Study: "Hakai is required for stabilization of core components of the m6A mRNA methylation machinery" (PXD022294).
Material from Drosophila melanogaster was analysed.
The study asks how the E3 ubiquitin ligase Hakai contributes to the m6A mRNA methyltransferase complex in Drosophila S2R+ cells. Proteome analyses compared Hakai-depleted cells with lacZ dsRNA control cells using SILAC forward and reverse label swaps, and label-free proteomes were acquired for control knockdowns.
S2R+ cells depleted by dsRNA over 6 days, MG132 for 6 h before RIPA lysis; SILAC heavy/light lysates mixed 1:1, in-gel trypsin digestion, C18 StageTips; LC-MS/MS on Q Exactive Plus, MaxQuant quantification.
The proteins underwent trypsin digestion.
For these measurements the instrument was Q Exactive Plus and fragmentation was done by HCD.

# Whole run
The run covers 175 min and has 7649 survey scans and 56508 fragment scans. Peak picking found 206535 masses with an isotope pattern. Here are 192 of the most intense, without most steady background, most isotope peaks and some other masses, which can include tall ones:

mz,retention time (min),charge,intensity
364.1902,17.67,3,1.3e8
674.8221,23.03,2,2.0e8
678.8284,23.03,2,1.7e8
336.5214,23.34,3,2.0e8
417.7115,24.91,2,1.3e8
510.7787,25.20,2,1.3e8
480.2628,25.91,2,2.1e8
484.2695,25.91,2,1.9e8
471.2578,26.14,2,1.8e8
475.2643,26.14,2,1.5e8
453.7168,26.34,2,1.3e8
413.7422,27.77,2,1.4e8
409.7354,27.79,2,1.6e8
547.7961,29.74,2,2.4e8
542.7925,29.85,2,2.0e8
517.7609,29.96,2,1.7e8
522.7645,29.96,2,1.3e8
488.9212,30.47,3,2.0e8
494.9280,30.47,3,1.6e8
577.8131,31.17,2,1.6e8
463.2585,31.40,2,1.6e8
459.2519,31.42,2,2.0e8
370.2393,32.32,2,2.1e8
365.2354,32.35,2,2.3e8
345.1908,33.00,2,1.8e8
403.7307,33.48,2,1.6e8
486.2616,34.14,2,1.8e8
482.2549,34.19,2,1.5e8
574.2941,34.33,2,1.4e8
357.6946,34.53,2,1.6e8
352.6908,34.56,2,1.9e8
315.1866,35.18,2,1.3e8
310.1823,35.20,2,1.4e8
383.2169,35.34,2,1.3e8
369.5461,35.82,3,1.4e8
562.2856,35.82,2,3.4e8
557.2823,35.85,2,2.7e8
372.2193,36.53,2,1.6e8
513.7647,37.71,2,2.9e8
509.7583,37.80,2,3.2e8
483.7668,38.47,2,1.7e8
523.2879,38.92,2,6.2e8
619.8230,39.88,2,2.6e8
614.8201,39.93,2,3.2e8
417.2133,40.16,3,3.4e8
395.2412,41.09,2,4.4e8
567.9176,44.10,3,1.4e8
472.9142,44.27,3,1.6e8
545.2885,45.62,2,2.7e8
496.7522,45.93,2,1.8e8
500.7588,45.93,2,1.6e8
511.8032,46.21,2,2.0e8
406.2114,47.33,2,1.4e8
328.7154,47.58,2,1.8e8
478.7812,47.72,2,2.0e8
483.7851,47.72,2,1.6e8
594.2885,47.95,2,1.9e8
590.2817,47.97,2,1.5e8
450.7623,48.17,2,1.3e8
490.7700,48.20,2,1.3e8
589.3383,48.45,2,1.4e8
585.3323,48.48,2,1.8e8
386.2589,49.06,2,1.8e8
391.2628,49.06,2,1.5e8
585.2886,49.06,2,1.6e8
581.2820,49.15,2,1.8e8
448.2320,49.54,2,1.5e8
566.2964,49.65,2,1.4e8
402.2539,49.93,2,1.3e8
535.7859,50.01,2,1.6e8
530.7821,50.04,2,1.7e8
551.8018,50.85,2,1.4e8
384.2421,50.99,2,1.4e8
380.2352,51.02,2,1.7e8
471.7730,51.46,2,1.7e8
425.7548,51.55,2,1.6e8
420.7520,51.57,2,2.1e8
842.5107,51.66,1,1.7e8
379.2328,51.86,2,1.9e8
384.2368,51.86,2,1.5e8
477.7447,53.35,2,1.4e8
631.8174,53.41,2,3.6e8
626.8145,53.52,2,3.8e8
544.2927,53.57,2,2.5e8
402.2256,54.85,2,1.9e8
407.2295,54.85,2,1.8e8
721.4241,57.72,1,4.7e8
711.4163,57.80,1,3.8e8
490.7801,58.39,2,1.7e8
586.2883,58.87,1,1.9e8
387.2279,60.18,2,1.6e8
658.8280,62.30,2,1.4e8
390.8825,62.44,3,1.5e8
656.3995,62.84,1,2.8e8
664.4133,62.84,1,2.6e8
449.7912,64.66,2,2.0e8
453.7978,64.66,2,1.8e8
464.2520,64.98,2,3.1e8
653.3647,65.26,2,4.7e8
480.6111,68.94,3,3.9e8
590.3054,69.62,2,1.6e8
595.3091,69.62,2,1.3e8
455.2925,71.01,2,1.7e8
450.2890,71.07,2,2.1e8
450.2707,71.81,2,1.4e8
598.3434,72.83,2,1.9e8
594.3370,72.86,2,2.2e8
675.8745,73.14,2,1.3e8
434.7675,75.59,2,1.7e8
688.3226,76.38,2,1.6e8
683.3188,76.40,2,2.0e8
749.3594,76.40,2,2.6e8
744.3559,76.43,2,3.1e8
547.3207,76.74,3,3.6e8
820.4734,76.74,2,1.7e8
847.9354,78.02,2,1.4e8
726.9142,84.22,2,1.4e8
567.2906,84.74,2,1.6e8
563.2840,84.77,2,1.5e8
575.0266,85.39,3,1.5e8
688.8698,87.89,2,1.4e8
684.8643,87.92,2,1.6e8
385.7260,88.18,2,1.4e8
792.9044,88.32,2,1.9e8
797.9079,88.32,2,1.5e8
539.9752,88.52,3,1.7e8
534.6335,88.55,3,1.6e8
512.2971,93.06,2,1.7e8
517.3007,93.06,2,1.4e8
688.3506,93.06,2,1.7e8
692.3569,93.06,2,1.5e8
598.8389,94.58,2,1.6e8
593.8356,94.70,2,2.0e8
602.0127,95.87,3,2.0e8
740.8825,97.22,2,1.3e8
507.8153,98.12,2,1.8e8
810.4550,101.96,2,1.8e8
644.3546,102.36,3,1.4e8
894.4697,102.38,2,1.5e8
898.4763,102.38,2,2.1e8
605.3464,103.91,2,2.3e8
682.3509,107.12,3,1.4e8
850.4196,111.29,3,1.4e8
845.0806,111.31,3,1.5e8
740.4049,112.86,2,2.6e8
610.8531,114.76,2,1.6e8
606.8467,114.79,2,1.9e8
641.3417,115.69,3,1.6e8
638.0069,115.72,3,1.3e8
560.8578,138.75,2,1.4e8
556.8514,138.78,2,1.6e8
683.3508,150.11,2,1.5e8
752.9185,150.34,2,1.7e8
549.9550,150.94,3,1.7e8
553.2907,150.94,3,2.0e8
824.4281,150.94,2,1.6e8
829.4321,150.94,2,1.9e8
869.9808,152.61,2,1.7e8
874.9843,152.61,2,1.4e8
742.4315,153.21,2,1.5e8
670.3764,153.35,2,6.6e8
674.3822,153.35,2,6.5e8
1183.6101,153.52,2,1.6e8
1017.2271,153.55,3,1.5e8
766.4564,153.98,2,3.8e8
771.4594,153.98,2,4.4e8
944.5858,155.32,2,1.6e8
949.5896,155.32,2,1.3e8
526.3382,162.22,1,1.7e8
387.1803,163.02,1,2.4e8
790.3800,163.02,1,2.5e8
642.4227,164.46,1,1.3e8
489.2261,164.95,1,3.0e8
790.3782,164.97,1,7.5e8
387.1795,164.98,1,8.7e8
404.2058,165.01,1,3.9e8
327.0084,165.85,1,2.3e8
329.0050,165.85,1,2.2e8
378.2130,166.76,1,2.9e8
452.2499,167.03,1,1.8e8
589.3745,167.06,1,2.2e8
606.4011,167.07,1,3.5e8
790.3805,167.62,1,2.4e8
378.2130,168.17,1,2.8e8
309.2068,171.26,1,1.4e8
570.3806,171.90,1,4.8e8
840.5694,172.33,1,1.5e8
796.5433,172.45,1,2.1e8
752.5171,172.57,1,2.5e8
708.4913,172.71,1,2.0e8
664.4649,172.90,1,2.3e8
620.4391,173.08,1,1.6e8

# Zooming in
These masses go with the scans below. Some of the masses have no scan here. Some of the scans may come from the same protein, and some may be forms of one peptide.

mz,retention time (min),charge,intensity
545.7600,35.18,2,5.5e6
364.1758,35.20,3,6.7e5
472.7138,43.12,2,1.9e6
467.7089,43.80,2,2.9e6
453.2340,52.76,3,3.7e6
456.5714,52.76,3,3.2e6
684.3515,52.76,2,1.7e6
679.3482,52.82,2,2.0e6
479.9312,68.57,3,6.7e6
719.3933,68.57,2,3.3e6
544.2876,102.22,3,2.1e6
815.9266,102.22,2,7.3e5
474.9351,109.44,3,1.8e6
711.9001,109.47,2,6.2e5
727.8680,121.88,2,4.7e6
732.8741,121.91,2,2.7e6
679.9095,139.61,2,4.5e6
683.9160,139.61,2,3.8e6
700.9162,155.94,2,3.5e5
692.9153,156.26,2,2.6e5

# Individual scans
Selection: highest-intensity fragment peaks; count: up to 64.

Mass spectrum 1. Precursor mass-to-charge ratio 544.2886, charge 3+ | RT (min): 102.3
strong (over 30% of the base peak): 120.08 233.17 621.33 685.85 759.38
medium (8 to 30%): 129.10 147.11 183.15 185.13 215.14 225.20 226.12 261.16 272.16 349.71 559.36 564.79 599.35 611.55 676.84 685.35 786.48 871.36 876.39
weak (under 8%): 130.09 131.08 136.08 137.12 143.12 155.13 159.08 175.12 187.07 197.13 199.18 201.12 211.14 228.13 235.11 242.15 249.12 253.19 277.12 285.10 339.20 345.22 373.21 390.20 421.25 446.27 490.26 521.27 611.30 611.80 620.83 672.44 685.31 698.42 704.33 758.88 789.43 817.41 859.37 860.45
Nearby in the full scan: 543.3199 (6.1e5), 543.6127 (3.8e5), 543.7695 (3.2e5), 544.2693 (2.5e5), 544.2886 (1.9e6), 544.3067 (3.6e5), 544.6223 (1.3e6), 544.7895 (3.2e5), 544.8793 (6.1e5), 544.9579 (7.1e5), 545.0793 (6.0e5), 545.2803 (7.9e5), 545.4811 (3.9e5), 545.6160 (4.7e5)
What each peak is: 685.85 y11^2; 120.08 Imm-F; 233.17 a2; 621.33 y10^2; 759.38 y12^2; 564.79 y9^2; 676.84 y11-H2O^2; 261.16 b2; 185.13 y1; 349.71 y5^2; 698.42 y5; 201.12 internal LS; 277.12 internal FE; 390.20 b3; 521.27 y8^2; 249.12 internal FE-CO; 235.11 internal FS
Peptide: LFELSNNDFSLR[Label:13C(6)15N(4)]R[Label:13C(6)15N(4)] [very strong, 99%]
From: Phosphatidylinositol glycan anchor biosynthesis class T (PIG-T, Q9W3G0)

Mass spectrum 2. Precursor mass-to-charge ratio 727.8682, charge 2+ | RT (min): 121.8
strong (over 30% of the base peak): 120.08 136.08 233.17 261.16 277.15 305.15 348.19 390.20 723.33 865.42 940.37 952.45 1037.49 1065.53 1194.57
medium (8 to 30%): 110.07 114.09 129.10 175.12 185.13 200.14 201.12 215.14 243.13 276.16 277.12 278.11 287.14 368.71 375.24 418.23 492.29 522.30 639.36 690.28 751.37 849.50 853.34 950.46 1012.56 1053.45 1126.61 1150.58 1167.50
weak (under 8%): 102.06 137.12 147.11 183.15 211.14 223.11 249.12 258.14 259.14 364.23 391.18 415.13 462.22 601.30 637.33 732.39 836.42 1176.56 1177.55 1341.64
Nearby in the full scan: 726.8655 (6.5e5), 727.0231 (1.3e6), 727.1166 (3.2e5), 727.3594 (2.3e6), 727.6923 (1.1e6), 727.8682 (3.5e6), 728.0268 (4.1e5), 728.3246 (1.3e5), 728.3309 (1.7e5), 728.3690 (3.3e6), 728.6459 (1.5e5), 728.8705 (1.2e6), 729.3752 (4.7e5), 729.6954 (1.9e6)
Against scan 1, this peptide measures about 176.12 Da lighter. Shared peaks include scan 1's b2 and b3. Shifted by that mass: scan 1's y5 to 522.30 (y4 here).
What each peak is: 233.17 a2; 952.45 y8; 261.16 b2; 120.08 Imm-F; 1065.53 y9; 1194.57 y10; 390.20 b3; 348.19 internal FSL; 865.42 y7; 277.12 internal FE; 175.12 y1; 375.24 y3; 522.30 y4; 215.14 internal EL-CO; 751.37 y6; 201.12 internal LS; 243.13 internal EL; 637.33 y5; 1176.56 y10-H2O; 1177.55 y10-NH3; 249.12 internal FE-CO; 1341.64 y11; 102.06 Imm-E
Peptide: LFELSNNDFSLR [very strong, 99%]
From: Phosphatidylinositol glycan anchor biosynthesis class T (PIG-T, Q9W3G0)
Probably mixed in: ILHQFPLYNISYC[Nethylmaleimide]ADEK, charge 3, m/z 727.02; its peaks: 147.11 y1; 276.16 y2; 364.23 b3; 391.18 y3; 462.22 y4; 492.29 b4; 639.36 b5; 690.28 y5; 849.50 b7; 853.34 y6; 940.37 y7; 1012.56 b8; 1053.45 y8; 1126.61 b9; 1167.50 y9

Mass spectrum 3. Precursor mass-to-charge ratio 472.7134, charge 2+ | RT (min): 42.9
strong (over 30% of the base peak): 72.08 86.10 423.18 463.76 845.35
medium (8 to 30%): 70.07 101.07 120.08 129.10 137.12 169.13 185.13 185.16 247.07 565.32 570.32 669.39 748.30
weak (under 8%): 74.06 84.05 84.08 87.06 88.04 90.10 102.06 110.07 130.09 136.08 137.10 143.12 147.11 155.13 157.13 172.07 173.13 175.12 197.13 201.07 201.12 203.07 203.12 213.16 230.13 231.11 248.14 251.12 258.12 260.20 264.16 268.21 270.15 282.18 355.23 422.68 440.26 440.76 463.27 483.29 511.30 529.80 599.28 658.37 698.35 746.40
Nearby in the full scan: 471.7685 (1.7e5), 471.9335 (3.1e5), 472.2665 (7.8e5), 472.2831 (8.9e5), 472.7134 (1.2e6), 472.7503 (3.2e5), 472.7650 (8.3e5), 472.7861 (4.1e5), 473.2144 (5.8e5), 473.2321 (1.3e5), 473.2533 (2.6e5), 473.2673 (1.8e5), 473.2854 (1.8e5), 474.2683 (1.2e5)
What each peak is: 72.08 Imm-V; 423.18 y6^2; 845.35 y6; 70.07 Imm-P; 169.13 a2; 247.07 y1; 748.30 y5; 197.13 b2; 599.28 internal PDR[Label:13C(6)15N(4)]GY; 136.08 Imm-Y; 88.04 Imm-D; 698.35 b6
Peptide: VPDR[Label:13C(6)15N(4)]GYC[Nethylmaleimide] [moderate, 75%]
From: T-complex protein 1 subunit beta (CCT2, Q9W392), if the peptide is right

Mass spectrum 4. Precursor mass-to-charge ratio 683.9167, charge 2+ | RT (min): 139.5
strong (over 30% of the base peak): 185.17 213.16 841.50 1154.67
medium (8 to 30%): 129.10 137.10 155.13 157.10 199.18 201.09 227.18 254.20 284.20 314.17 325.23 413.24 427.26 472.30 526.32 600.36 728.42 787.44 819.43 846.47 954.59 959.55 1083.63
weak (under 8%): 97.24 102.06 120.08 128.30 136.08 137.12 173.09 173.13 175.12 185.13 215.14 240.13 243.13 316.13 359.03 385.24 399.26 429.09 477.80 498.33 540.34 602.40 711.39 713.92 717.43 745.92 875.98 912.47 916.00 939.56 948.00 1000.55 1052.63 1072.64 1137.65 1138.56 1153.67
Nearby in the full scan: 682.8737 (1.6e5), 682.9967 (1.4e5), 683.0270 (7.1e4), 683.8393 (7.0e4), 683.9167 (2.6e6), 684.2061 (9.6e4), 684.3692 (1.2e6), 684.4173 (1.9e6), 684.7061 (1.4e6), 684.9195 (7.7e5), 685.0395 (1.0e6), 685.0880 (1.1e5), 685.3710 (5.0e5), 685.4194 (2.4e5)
What each peak is: 185.17 a2; 1154.67 y10; 213.16 b2; 841.50 y7; 954.59 y8; 728.42 y6; 1083.63 y9; 314.17 internal IAE; 413.24 b4; 155.13 y1; 199.18 internal LL-CO; 284.20 b3; 201.09 internal AE; 600.36 y5; 472.30 y4; 227.18 internal LL; 526.32 b5; 427.26 internal IAEL; 254.20 y2; 325.23 y3; 120.08 Imm-F; 711.39 y6-NH3; 185.13 internal IA; 137.12 y1-H2O; 385.24 a4; 173.09 internal AE-CO; 215.14 internal EL-CO; 243.13 internal EL; 498.33 a5; 1137.65 y10-NH3; 477.80 y8^2; 102.06 Imm-E
Peptide: VIAELLQQFAVK[Label:13C(6)15N(2)] [very strong, 99%]
From: Phosphatidylinositol glycan anchor biosynthesis class T (PIG-T, Q9W3G0)

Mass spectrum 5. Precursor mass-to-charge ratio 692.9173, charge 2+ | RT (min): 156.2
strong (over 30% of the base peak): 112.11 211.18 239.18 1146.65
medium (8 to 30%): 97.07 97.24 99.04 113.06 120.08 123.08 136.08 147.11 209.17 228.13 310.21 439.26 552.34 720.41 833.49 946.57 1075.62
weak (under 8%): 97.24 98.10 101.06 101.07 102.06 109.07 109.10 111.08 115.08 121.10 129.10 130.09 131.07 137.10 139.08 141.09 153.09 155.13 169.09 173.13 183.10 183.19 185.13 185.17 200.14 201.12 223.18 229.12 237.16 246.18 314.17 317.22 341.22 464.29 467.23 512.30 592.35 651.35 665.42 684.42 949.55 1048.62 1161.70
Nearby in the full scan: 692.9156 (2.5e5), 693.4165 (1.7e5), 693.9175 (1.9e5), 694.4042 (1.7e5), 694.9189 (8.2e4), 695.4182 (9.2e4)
What each peak is: 211.18 a2; 1146.65 y10; 239.18 b2; 439.26 b4; 310.21 b3; 833.49 y7; 120.08 Imm-F; 946.57 y8; 147.11 y1; 552.34 b5; 720.41 y6; 1075.62 y9; 98.10 a1; 130.09 y1-NH3; 464.29 y4; 129.10 y1-H2O; 317.22 y3; 314.17 internal IAE; 102.06 Imm-E; 592.35 y5; 101.07 Imm-Q; 246.18 y2; 185.13 internal IA; 665.42 b6
Peptide: [Delta:H(2)C(2)]-VIAELLQQFAVK [strong, 85%]
From: Phosphatidylinositol glycan anchor biosynthesis class T (PIG-T, Q9W3G0)

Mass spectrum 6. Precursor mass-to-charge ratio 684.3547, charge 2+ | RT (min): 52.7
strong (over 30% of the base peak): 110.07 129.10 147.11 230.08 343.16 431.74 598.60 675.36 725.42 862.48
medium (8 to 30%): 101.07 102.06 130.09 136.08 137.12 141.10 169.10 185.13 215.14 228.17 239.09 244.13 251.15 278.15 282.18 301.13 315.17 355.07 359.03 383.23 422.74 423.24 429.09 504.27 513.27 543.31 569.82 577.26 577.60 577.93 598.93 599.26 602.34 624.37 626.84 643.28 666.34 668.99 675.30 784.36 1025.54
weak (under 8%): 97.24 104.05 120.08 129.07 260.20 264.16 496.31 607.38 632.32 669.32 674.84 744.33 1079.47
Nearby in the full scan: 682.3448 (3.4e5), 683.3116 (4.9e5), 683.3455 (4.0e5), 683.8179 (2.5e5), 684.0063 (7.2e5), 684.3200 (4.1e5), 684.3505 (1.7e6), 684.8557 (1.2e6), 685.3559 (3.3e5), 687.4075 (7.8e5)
What each peak is: 230.08 b2; 862.48 y7; 343.16 b3; 725.42 y6; 431.74 y7^2; 110.07 Imm-H; 282.18 y2; 1025.54 y8; 513.27 y8^2; 136.08 Imm-Y; 383.23 y3; 626.84 y10^2; 185.13 y1; 624.37 y5; 315.17 a3; 422.74 y7-H2O^2; 643.28 b5; 301.13 internal YH; 569.82 y9^2; 101.07 Imm-Q; 504.27 y8-H2O^2; 215.14 internal LT; 496.31 y4; 744.33 b6
Peptide: DNLYHTQLTPR[Label:13C(6)15N(4)] [very strong, 99%]
From: Phosphatidylinositol glycan anchor biosynthesis class T (PIG-T, Q9W3G0)

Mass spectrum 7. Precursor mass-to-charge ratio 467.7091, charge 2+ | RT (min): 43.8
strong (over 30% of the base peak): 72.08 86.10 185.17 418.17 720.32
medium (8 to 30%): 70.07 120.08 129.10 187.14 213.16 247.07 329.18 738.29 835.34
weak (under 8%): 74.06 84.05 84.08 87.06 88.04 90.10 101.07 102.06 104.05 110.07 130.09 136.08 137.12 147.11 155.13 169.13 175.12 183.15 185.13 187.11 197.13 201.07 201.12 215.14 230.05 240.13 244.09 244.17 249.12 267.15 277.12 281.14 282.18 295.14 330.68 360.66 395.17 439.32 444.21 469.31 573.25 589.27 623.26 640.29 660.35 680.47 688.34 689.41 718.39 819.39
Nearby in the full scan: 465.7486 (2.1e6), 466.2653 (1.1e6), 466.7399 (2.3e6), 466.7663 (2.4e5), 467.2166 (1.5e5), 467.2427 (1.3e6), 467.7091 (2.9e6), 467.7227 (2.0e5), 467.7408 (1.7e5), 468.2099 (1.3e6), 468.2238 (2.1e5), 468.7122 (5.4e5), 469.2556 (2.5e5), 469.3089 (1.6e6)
What each peak is: 72.08 Imm-V; 418.17 y6^2; 835.34 y6; 70.07 Imm-P; 247.07 y1; 738.29 y5; 589.27 internal PDRGY; 136.08 Imm-Y; 169.13 a2; 197.13 b2; 688.34 b6; 88.04 Imm-D; 623.26 y4; 660.35 a6
Peptide: VPDRGYC[Nethylmaleimide] [very weak, 30%]
From: T-complex protein 1 subunit beta (CCT2, Q9W392), if the peptide is right

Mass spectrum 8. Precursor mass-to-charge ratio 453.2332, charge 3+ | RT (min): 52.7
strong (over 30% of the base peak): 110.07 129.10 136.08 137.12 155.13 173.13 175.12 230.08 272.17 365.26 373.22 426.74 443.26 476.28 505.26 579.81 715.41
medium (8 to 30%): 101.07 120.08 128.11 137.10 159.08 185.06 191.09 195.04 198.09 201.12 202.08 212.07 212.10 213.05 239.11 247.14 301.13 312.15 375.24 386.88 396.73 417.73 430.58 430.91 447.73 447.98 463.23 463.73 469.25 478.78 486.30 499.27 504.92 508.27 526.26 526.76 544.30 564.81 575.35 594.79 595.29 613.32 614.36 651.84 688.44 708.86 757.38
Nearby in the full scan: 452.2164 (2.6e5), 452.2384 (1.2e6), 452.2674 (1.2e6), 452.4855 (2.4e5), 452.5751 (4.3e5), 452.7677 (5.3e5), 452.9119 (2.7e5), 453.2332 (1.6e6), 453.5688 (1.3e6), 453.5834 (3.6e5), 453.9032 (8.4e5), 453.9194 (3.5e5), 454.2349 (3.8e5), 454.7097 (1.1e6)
Compared with scan 6, the neutral mass is about 10.02 Da lighter. The peaks in common include that scan's b2. Shifted by that mass, divided by the ion's charge: scan 6's y3 to 373.22, y4 to 486.30, y5 to 614.36, y6 to 715.41, y7^2 to 426.74.
What each peak is: 110.07 Imm-H; 426.74 y7^2; 230.08 b2; 136.08 Imm-Y; 715.41 y6; 272.17 y2; 175.12 y1; 373.22 y3; 417.73 y7-H2O^2; 508.27 y8^2; 486.30 y4; 564.81 y9^2; 101.07 Imm-Q; 499.27 y8-H2O^2; 614.36 y5; 213.05 b2-NH3; 212.07 b2-H2O; 202.08 a2; 613.32 y10-NH3^2
Peptide: DNLYHTQLTPR [very strong, 99%]
From: Phosphatidylinositol glycan anchor biosynthesis class T (PIG-T, Q9W3G0)

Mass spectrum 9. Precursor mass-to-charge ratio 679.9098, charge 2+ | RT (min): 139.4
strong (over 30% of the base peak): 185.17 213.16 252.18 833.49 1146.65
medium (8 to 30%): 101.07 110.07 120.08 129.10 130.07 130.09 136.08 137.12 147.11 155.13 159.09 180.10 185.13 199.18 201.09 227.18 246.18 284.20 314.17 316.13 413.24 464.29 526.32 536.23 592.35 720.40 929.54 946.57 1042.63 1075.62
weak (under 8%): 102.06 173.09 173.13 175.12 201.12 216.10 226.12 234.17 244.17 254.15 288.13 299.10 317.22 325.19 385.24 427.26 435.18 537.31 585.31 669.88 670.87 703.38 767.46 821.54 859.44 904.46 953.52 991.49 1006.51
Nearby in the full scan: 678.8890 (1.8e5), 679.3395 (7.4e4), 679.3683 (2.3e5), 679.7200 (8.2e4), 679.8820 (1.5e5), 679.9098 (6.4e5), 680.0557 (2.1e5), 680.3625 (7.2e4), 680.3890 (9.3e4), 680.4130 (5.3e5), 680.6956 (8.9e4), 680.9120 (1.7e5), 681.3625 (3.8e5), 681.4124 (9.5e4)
Compared with scan 4, the neutral mass is about 8.01 Da lighter. The peaks in common include that scan's b2, b3, b4 and b5. Shifted by that mass: that scan's y1 to 147.11, y2 to 246.18, y3 to 317.22, y4 to 464.29, y5 to 592.35.
What each peak is: 185.17 a2; 1146.65 y10; 213.16 b2; 833.49 y7; 946.57 y8; 720.40 y6; 120.08 Imm-F; 147.11 y1; 413.24 b4; 199.18 internal LL-CO; 201.09 internal AE; 314.17 internal IAE; 284.20 b3; 1075.62 y9; 929.54 y8-NH3; 129.10 y1-H2O; 464.29 y4; 227.18 internal LL; 592.35 y5; 185.13 internal IA; 130.09 y1-NH3; 246.18 y2; 101.07 Imm-Q; 526.32 b5; 427.26 internal IAEL; 317.22 y3; 173.09 internal AE-CO; 102.06 Imm-E; 385.24 a4; 703.38 y6-NH3; 767.46 b7
Peptide: VIAELLQQFAVK [very strong, 99%]
From: Phosphatidylinositol glycan anchor biosynthesis class T (PIG-T, Q9W3G0)

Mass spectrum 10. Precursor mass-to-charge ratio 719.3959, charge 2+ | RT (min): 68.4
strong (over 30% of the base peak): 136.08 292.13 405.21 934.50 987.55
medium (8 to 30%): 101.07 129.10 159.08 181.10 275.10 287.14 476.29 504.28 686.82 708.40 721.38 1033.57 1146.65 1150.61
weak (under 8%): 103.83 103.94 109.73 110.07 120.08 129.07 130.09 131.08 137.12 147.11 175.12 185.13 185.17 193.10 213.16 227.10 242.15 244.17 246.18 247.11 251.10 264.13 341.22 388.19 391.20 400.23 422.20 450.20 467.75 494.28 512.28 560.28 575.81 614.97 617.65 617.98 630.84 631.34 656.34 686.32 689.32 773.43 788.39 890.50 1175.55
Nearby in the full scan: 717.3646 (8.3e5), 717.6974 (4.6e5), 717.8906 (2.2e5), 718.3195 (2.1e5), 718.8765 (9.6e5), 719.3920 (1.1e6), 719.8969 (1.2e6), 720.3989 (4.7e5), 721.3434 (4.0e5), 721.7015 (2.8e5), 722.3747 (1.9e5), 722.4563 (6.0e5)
What each peak is: 934.50 y8; 292.13 b2; 405.21 b3; 136.08 Imm-Y; 101.07 Imm-Q; 1146.65 y10; 129.10 y1-H2O; 1033.57 y9; 708.40 y6; 504.28 b4; 476.29 a4; 275.10 b2-NH3; 264.13 a2; 147.11 y1; 689.32 internal PEPVHE; 110.07 Imm-H; 467.75 y8^2; 512.28 y4; 341.22 internal QLV; 494.28 y4-H2O; 213.16 internal LV; 242.15 internal QL; 560.28 internal PEPVH; 130.09 y1-NH3; 185.17 internal LV-CO; 388.19 b3-NH3; 227.10 internal PE; 246.18 y2
Peptide: YQLVPEPVHEVK [very strong, 99%]
From: Phosphatidylinositol glycan anchor biosynthesis class T (PIG-T, Q9W3G0)

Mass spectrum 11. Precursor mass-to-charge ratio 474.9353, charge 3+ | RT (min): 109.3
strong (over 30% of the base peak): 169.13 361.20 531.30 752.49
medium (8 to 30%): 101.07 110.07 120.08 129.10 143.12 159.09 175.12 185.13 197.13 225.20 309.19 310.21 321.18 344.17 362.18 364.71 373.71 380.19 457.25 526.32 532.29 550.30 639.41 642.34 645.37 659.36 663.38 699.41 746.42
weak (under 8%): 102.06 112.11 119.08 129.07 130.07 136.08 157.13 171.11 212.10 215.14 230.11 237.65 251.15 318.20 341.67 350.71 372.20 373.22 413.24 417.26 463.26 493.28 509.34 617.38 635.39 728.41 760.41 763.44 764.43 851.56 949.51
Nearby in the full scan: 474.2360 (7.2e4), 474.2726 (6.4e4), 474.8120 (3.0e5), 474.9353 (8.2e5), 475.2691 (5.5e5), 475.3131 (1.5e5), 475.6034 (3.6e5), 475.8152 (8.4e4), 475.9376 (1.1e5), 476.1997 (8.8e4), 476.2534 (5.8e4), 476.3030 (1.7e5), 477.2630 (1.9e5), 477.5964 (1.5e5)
What each peak is: 531.30 y4; 361.20 y2; 659.36 y5; 101.07 Imm-Q; 175.12 y1; 642.34 y5-NH3; 663.38 b6; 532.29 b5-H2O; 550.30 b5; 110.07 Imm-H; 380.19 b3; 457.25 y3-NH3; 746.42 b7-H2O; 159.09 Imm-W; 373.71 b7-H2O^2; 645.37 b6-H2O; 362.18 b3-H2O; 143.12 internal IG-CO; 344.17 y2-NH3; 102.06 a1; 251.15 internal LH; 230.11 internal TQ; 215.14 a2; 764.43 b7; 493.28 b4; 635.39 a6; 212.10 internal TQ-H2O; 171.11 internal IG; 372.20 y6-NH3^2; 760.41 y6; 237.65 y3^2; 949.51 b9
Peptide: ELHIGLTQGLWR [very strong, 99%]
From: Phosphatidylinositol glycan anchor biosynthesis class T (PIG-T, Q9W3G0)

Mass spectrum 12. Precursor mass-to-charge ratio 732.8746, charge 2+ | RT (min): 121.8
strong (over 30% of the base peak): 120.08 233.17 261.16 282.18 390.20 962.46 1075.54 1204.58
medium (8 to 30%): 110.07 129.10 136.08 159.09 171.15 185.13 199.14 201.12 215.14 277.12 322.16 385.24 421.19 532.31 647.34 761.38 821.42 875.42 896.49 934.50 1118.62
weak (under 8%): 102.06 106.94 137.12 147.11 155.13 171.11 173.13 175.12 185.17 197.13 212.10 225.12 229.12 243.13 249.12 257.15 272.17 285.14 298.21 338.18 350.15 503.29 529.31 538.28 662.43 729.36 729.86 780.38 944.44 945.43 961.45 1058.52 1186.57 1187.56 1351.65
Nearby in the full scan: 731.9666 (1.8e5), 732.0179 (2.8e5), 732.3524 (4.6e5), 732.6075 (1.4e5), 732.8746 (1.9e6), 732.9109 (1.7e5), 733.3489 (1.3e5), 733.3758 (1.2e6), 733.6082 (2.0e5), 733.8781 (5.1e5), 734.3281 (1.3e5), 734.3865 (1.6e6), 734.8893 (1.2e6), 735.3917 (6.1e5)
Compared with scan 2, the neutral mass is about 10.01 Da heavier. Recurring here: that scan's b2 and b3. Moved by the same mass: scan 2's y1 to 185.13, y3 to 385.24, y4 to 532.31, y5 to 647.34, y6 to 761.38.
What each peak is: 233.17 a2; 962.46 y8; 261.16 b2; 120.08 Imm-F; 390.20 b3; 1204.58 y10; 1075.54 y9; 875.42 y7; 185.13 y1; 277.12 internal FE; 532.31 y4; 385.24 y3; 761.38 y6; 215.14 internal EL-CO; 647.34 y5; 201.12 internal LS; 243.13 internal EL; 298.21 y2; 1187.56 y10-NH3; 249.12 internal FE-CO; 102.06 Imm-E; 1186.57 y10-H2O; 1058.52 y9-NH3; 173.13 internal LS-CO; 945.43 y8-NH3; 503.29 b4; 538.28 y9^2; 944.44 y8-H2O; 1351.65 y11; 225.12 internal EL-H2O
Peptide: LFELSNNDFSLR[Label:13C(6)15N(4)] [very strong, 99%]
From: Phosphatidylinositol glycan anchor biosynthesis class T (PIG-T, Q9W3G0)

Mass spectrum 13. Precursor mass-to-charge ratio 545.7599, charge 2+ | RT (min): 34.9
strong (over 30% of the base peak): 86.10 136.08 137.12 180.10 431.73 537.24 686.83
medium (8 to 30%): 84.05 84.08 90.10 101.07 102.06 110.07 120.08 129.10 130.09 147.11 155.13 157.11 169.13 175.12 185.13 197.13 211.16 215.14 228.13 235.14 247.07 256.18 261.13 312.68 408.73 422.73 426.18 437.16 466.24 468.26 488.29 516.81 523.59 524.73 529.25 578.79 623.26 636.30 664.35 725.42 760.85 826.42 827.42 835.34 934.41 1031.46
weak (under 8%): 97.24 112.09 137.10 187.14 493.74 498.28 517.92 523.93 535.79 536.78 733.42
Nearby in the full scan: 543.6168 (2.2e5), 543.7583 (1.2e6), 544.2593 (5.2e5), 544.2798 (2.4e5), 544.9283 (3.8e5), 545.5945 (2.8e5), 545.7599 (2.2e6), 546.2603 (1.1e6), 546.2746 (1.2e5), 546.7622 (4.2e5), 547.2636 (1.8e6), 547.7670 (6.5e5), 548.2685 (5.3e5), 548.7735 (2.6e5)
What each peak is: 537.24 precursor-NH3^2; 136.08 Imm-Y; 468.26 b4; 623.26 y4; 247.07 y1; 835.34 y6; 422.73 b7^2; 312.68 b5^2; 827.42 b7-NH3; 664.35 b6-NH3; 934.41 y7; 256.18 b2; 112.09 Imm-R-NH3
Peptide: RVPDRGYC[Nethylmaleimide] [very strong, 98%]
From: T-complex protein 1 subunit beta (CCT2, Q9W392)

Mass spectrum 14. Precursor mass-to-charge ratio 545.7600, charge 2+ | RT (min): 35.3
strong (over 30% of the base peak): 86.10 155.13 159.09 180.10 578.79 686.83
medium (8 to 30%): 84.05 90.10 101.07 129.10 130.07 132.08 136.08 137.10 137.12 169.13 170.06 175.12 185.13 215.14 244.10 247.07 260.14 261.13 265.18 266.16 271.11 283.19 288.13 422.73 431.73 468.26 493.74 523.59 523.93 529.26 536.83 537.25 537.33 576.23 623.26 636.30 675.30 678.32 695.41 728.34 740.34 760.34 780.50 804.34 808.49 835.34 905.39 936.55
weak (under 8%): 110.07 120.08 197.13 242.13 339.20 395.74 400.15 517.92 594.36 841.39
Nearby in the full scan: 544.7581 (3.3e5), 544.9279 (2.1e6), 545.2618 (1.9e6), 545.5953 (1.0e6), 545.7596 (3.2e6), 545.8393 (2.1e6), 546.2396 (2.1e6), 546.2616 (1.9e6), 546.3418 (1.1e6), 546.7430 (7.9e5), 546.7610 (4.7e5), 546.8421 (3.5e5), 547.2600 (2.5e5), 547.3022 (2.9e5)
Same precursor as scan 13 and at about the same time. The peaks in common include scan 13's b4, b7^2, y1, y4 and y6.
What each peak is: 537.25 precursor-NH3^2; 136.08 Imm-Y; 468.26 b4; 623.26 y4; 247.07 y1; 422.73 b7^2; 835.34 y6
Peptide: RVPDRGYC[Nethylmaleimide] [strong, 85%]
From: T-complex protein 1 subunit beta (CCT2, Q9W392)

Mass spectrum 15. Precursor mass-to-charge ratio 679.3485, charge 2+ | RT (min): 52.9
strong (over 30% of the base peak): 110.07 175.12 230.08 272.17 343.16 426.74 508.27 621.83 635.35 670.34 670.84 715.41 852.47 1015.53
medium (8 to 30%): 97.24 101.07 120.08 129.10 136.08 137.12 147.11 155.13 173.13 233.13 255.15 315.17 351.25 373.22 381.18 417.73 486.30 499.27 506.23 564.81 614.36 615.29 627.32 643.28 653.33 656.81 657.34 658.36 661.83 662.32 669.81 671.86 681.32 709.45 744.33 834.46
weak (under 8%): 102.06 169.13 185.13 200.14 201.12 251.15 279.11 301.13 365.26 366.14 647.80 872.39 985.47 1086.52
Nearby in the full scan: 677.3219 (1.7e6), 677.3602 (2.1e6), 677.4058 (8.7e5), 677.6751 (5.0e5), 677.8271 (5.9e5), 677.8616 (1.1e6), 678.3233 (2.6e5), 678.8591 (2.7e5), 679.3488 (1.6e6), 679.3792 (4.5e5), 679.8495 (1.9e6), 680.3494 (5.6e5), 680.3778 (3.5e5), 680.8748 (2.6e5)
Same neutral mass as scan 8, in a different charge state and at about the same time. The peaks in common include scan 8's y2, y3, y4, y5, y6, y7^2, y8^2 and y9^2.
What each peak is: 852.47 y7; 230.08 b2; 715.41 y6; 670.84 precursor-NH3^2; 343.16 b3; 670.34 precursor-H2O^2; 1015.53 y8; 426.74 y7^2; 272.17 y2; 508.27 y8^2; 110.07 Imm-H; 175.12 y1; 621.83 y10^2; 614.36 y5; 373.22 y3; 564.81 y9^2; 315.17 a3; 499.27 y8-H2O^2; 643.28 b5; 417.73 y7-H2O^2; 486.30 y4; 136.08 Imm-Y; 615.29 a5; 744.33 b6; 255.15 y2-NH3; 506.23 b4; 834.46 y7-H2O; 101.07 Imm-Q; 872.39 b7; 301.13 internal YH; 1086.52 b9; 985.47 b8
Peptide: DNLYHTQLTPR [very strong, 99%]
From: Phosphatidylinositol glycan anchor biosynthesis class T (PIG-T, Q9W3G0)

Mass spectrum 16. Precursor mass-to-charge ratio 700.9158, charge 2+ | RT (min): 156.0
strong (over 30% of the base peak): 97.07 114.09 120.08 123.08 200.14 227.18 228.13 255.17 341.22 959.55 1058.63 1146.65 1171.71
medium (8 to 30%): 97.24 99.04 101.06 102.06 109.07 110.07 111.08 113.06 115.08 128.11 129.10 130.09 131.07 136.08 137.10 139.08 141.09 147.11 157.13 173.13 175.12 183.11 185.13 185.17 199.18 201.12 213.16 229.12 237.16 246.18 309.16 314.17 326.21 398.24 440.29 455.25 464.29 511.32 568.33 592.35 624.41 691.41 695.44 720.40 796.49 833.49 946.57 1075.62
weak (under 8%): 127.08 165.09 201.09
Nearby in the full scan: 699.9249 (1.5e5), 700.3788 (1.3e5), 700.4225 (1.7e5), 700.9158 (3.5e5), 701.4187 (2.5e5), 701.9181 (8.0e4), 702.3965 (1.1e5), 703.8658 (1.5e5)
Relative to scan 9, this peptide measures about 42.01 Da heavier. Recurring here: that scan's y2, y4, y5, y6, y7, y8, y9 and y10. Shifted by that mass: that scan's b2 to 255.17, b3 to 326.21, b4 to 455.25, b5 to 568.33.
What each peak is: 227.18 a2; 1146.65 y10; 255.17 b2; 114.09 a1; 120.08 Imm-F; 455.25 b4; 833.49 y7; 326.21 b3; 946.57 y8; 147.11 y1; 720.40 y6; 568.33 b5; 1075.62 y9; 464.29 y4; 129.10 y1-H2O; 130.09 y1-NH3; 314.17 internal IAE; 237.16 b2-H2O; 592.35 y5; 246.18 y2; 102.06 Imm-E
Peptide: [Acetyl]-VIAELLQQFAVK [moderate, 80%]
From: Phosphatidylinositol glycan anchor biosynthesis class T (PIG-T, Q9W3G0), if the peptide is right

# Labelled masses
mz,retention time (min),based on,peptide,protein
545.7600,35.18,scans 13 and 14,RVPDRGYC[Nethylmaleimide],CCT2
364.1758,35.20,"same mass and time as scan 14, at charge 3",RVPDRGYC[Nethylmaleimide],CCT2
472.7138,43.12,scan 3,VPDR[Label:13C(6)15N(4)]GYC[Nethylmaleimide] (uncertain),"CCT2, if the peptide is right"
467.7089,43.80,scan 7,VPDRGYC[Nethylmaleimide] (only a guess),"CCT2, if the peptide is right"
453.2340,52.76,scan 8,DNLYHTQLTPR,PIG-T
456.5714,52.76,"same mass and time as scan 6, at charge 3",DNLYHTQLTPR[Label:13C(6)15N(4)],PIG-T
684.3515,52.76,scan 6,DNLYHTQLTPR[Label:13C(6)15N(4)],PIG-T
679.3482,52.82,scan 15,DNLYHTQLTPR,PIG-T
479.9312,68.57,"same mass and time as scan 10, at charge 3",YQLVPEPVHEVK,PIG-T
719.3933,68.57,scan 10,YQLVPEPVHEVK,PIG-T
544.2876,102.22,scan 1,LFELSNNDFSLR[Label:13C(6)15N(4)]R[Label:13C(6)15N(4)],PIG-T
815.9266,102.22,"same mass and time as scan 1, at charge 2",LFELSNNDFSLR[Label:13C(6)15N(4)]R[Label:13C(6)15N(4)],PIG-T
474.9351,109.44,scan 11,ELHIGLTQGLWR,PIG-T
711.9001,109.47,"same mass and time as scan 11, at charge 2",ELHIGLTQGLWR,PIG-T
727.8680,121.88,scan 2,LFELSNNDFSLR,PIG-T
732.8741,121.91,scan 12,LFELSNNDFSLR[Label:13C(6)15N(4)],PIG-T
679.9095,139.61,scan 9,VIAELLQQFAVK,PIG-T
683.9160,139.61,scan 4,VIAELLQQFAVK[Label:13C(6)15N(2)],PIG-T
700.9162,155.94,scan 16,[Acetyl]-VIAELLQQFAVK (uncertain),"PIG-T, if the peptide is right"
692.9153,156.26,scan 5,[Delta:H(2)C(2)]-VIAELLQQFAVK,PIG-T

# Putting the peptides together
- Scans 1, 2, 4, 5, 6, 8, 9, 10, 11, 12 and 15: 6 peptides of Phosphatidylinositol glycan anchor biosynthesis class T (PIG-T, Q9W3G0). These scans cover residues 57-91, 248-260 and 289-300 of its 633 residues. Scan 16 may belong here too.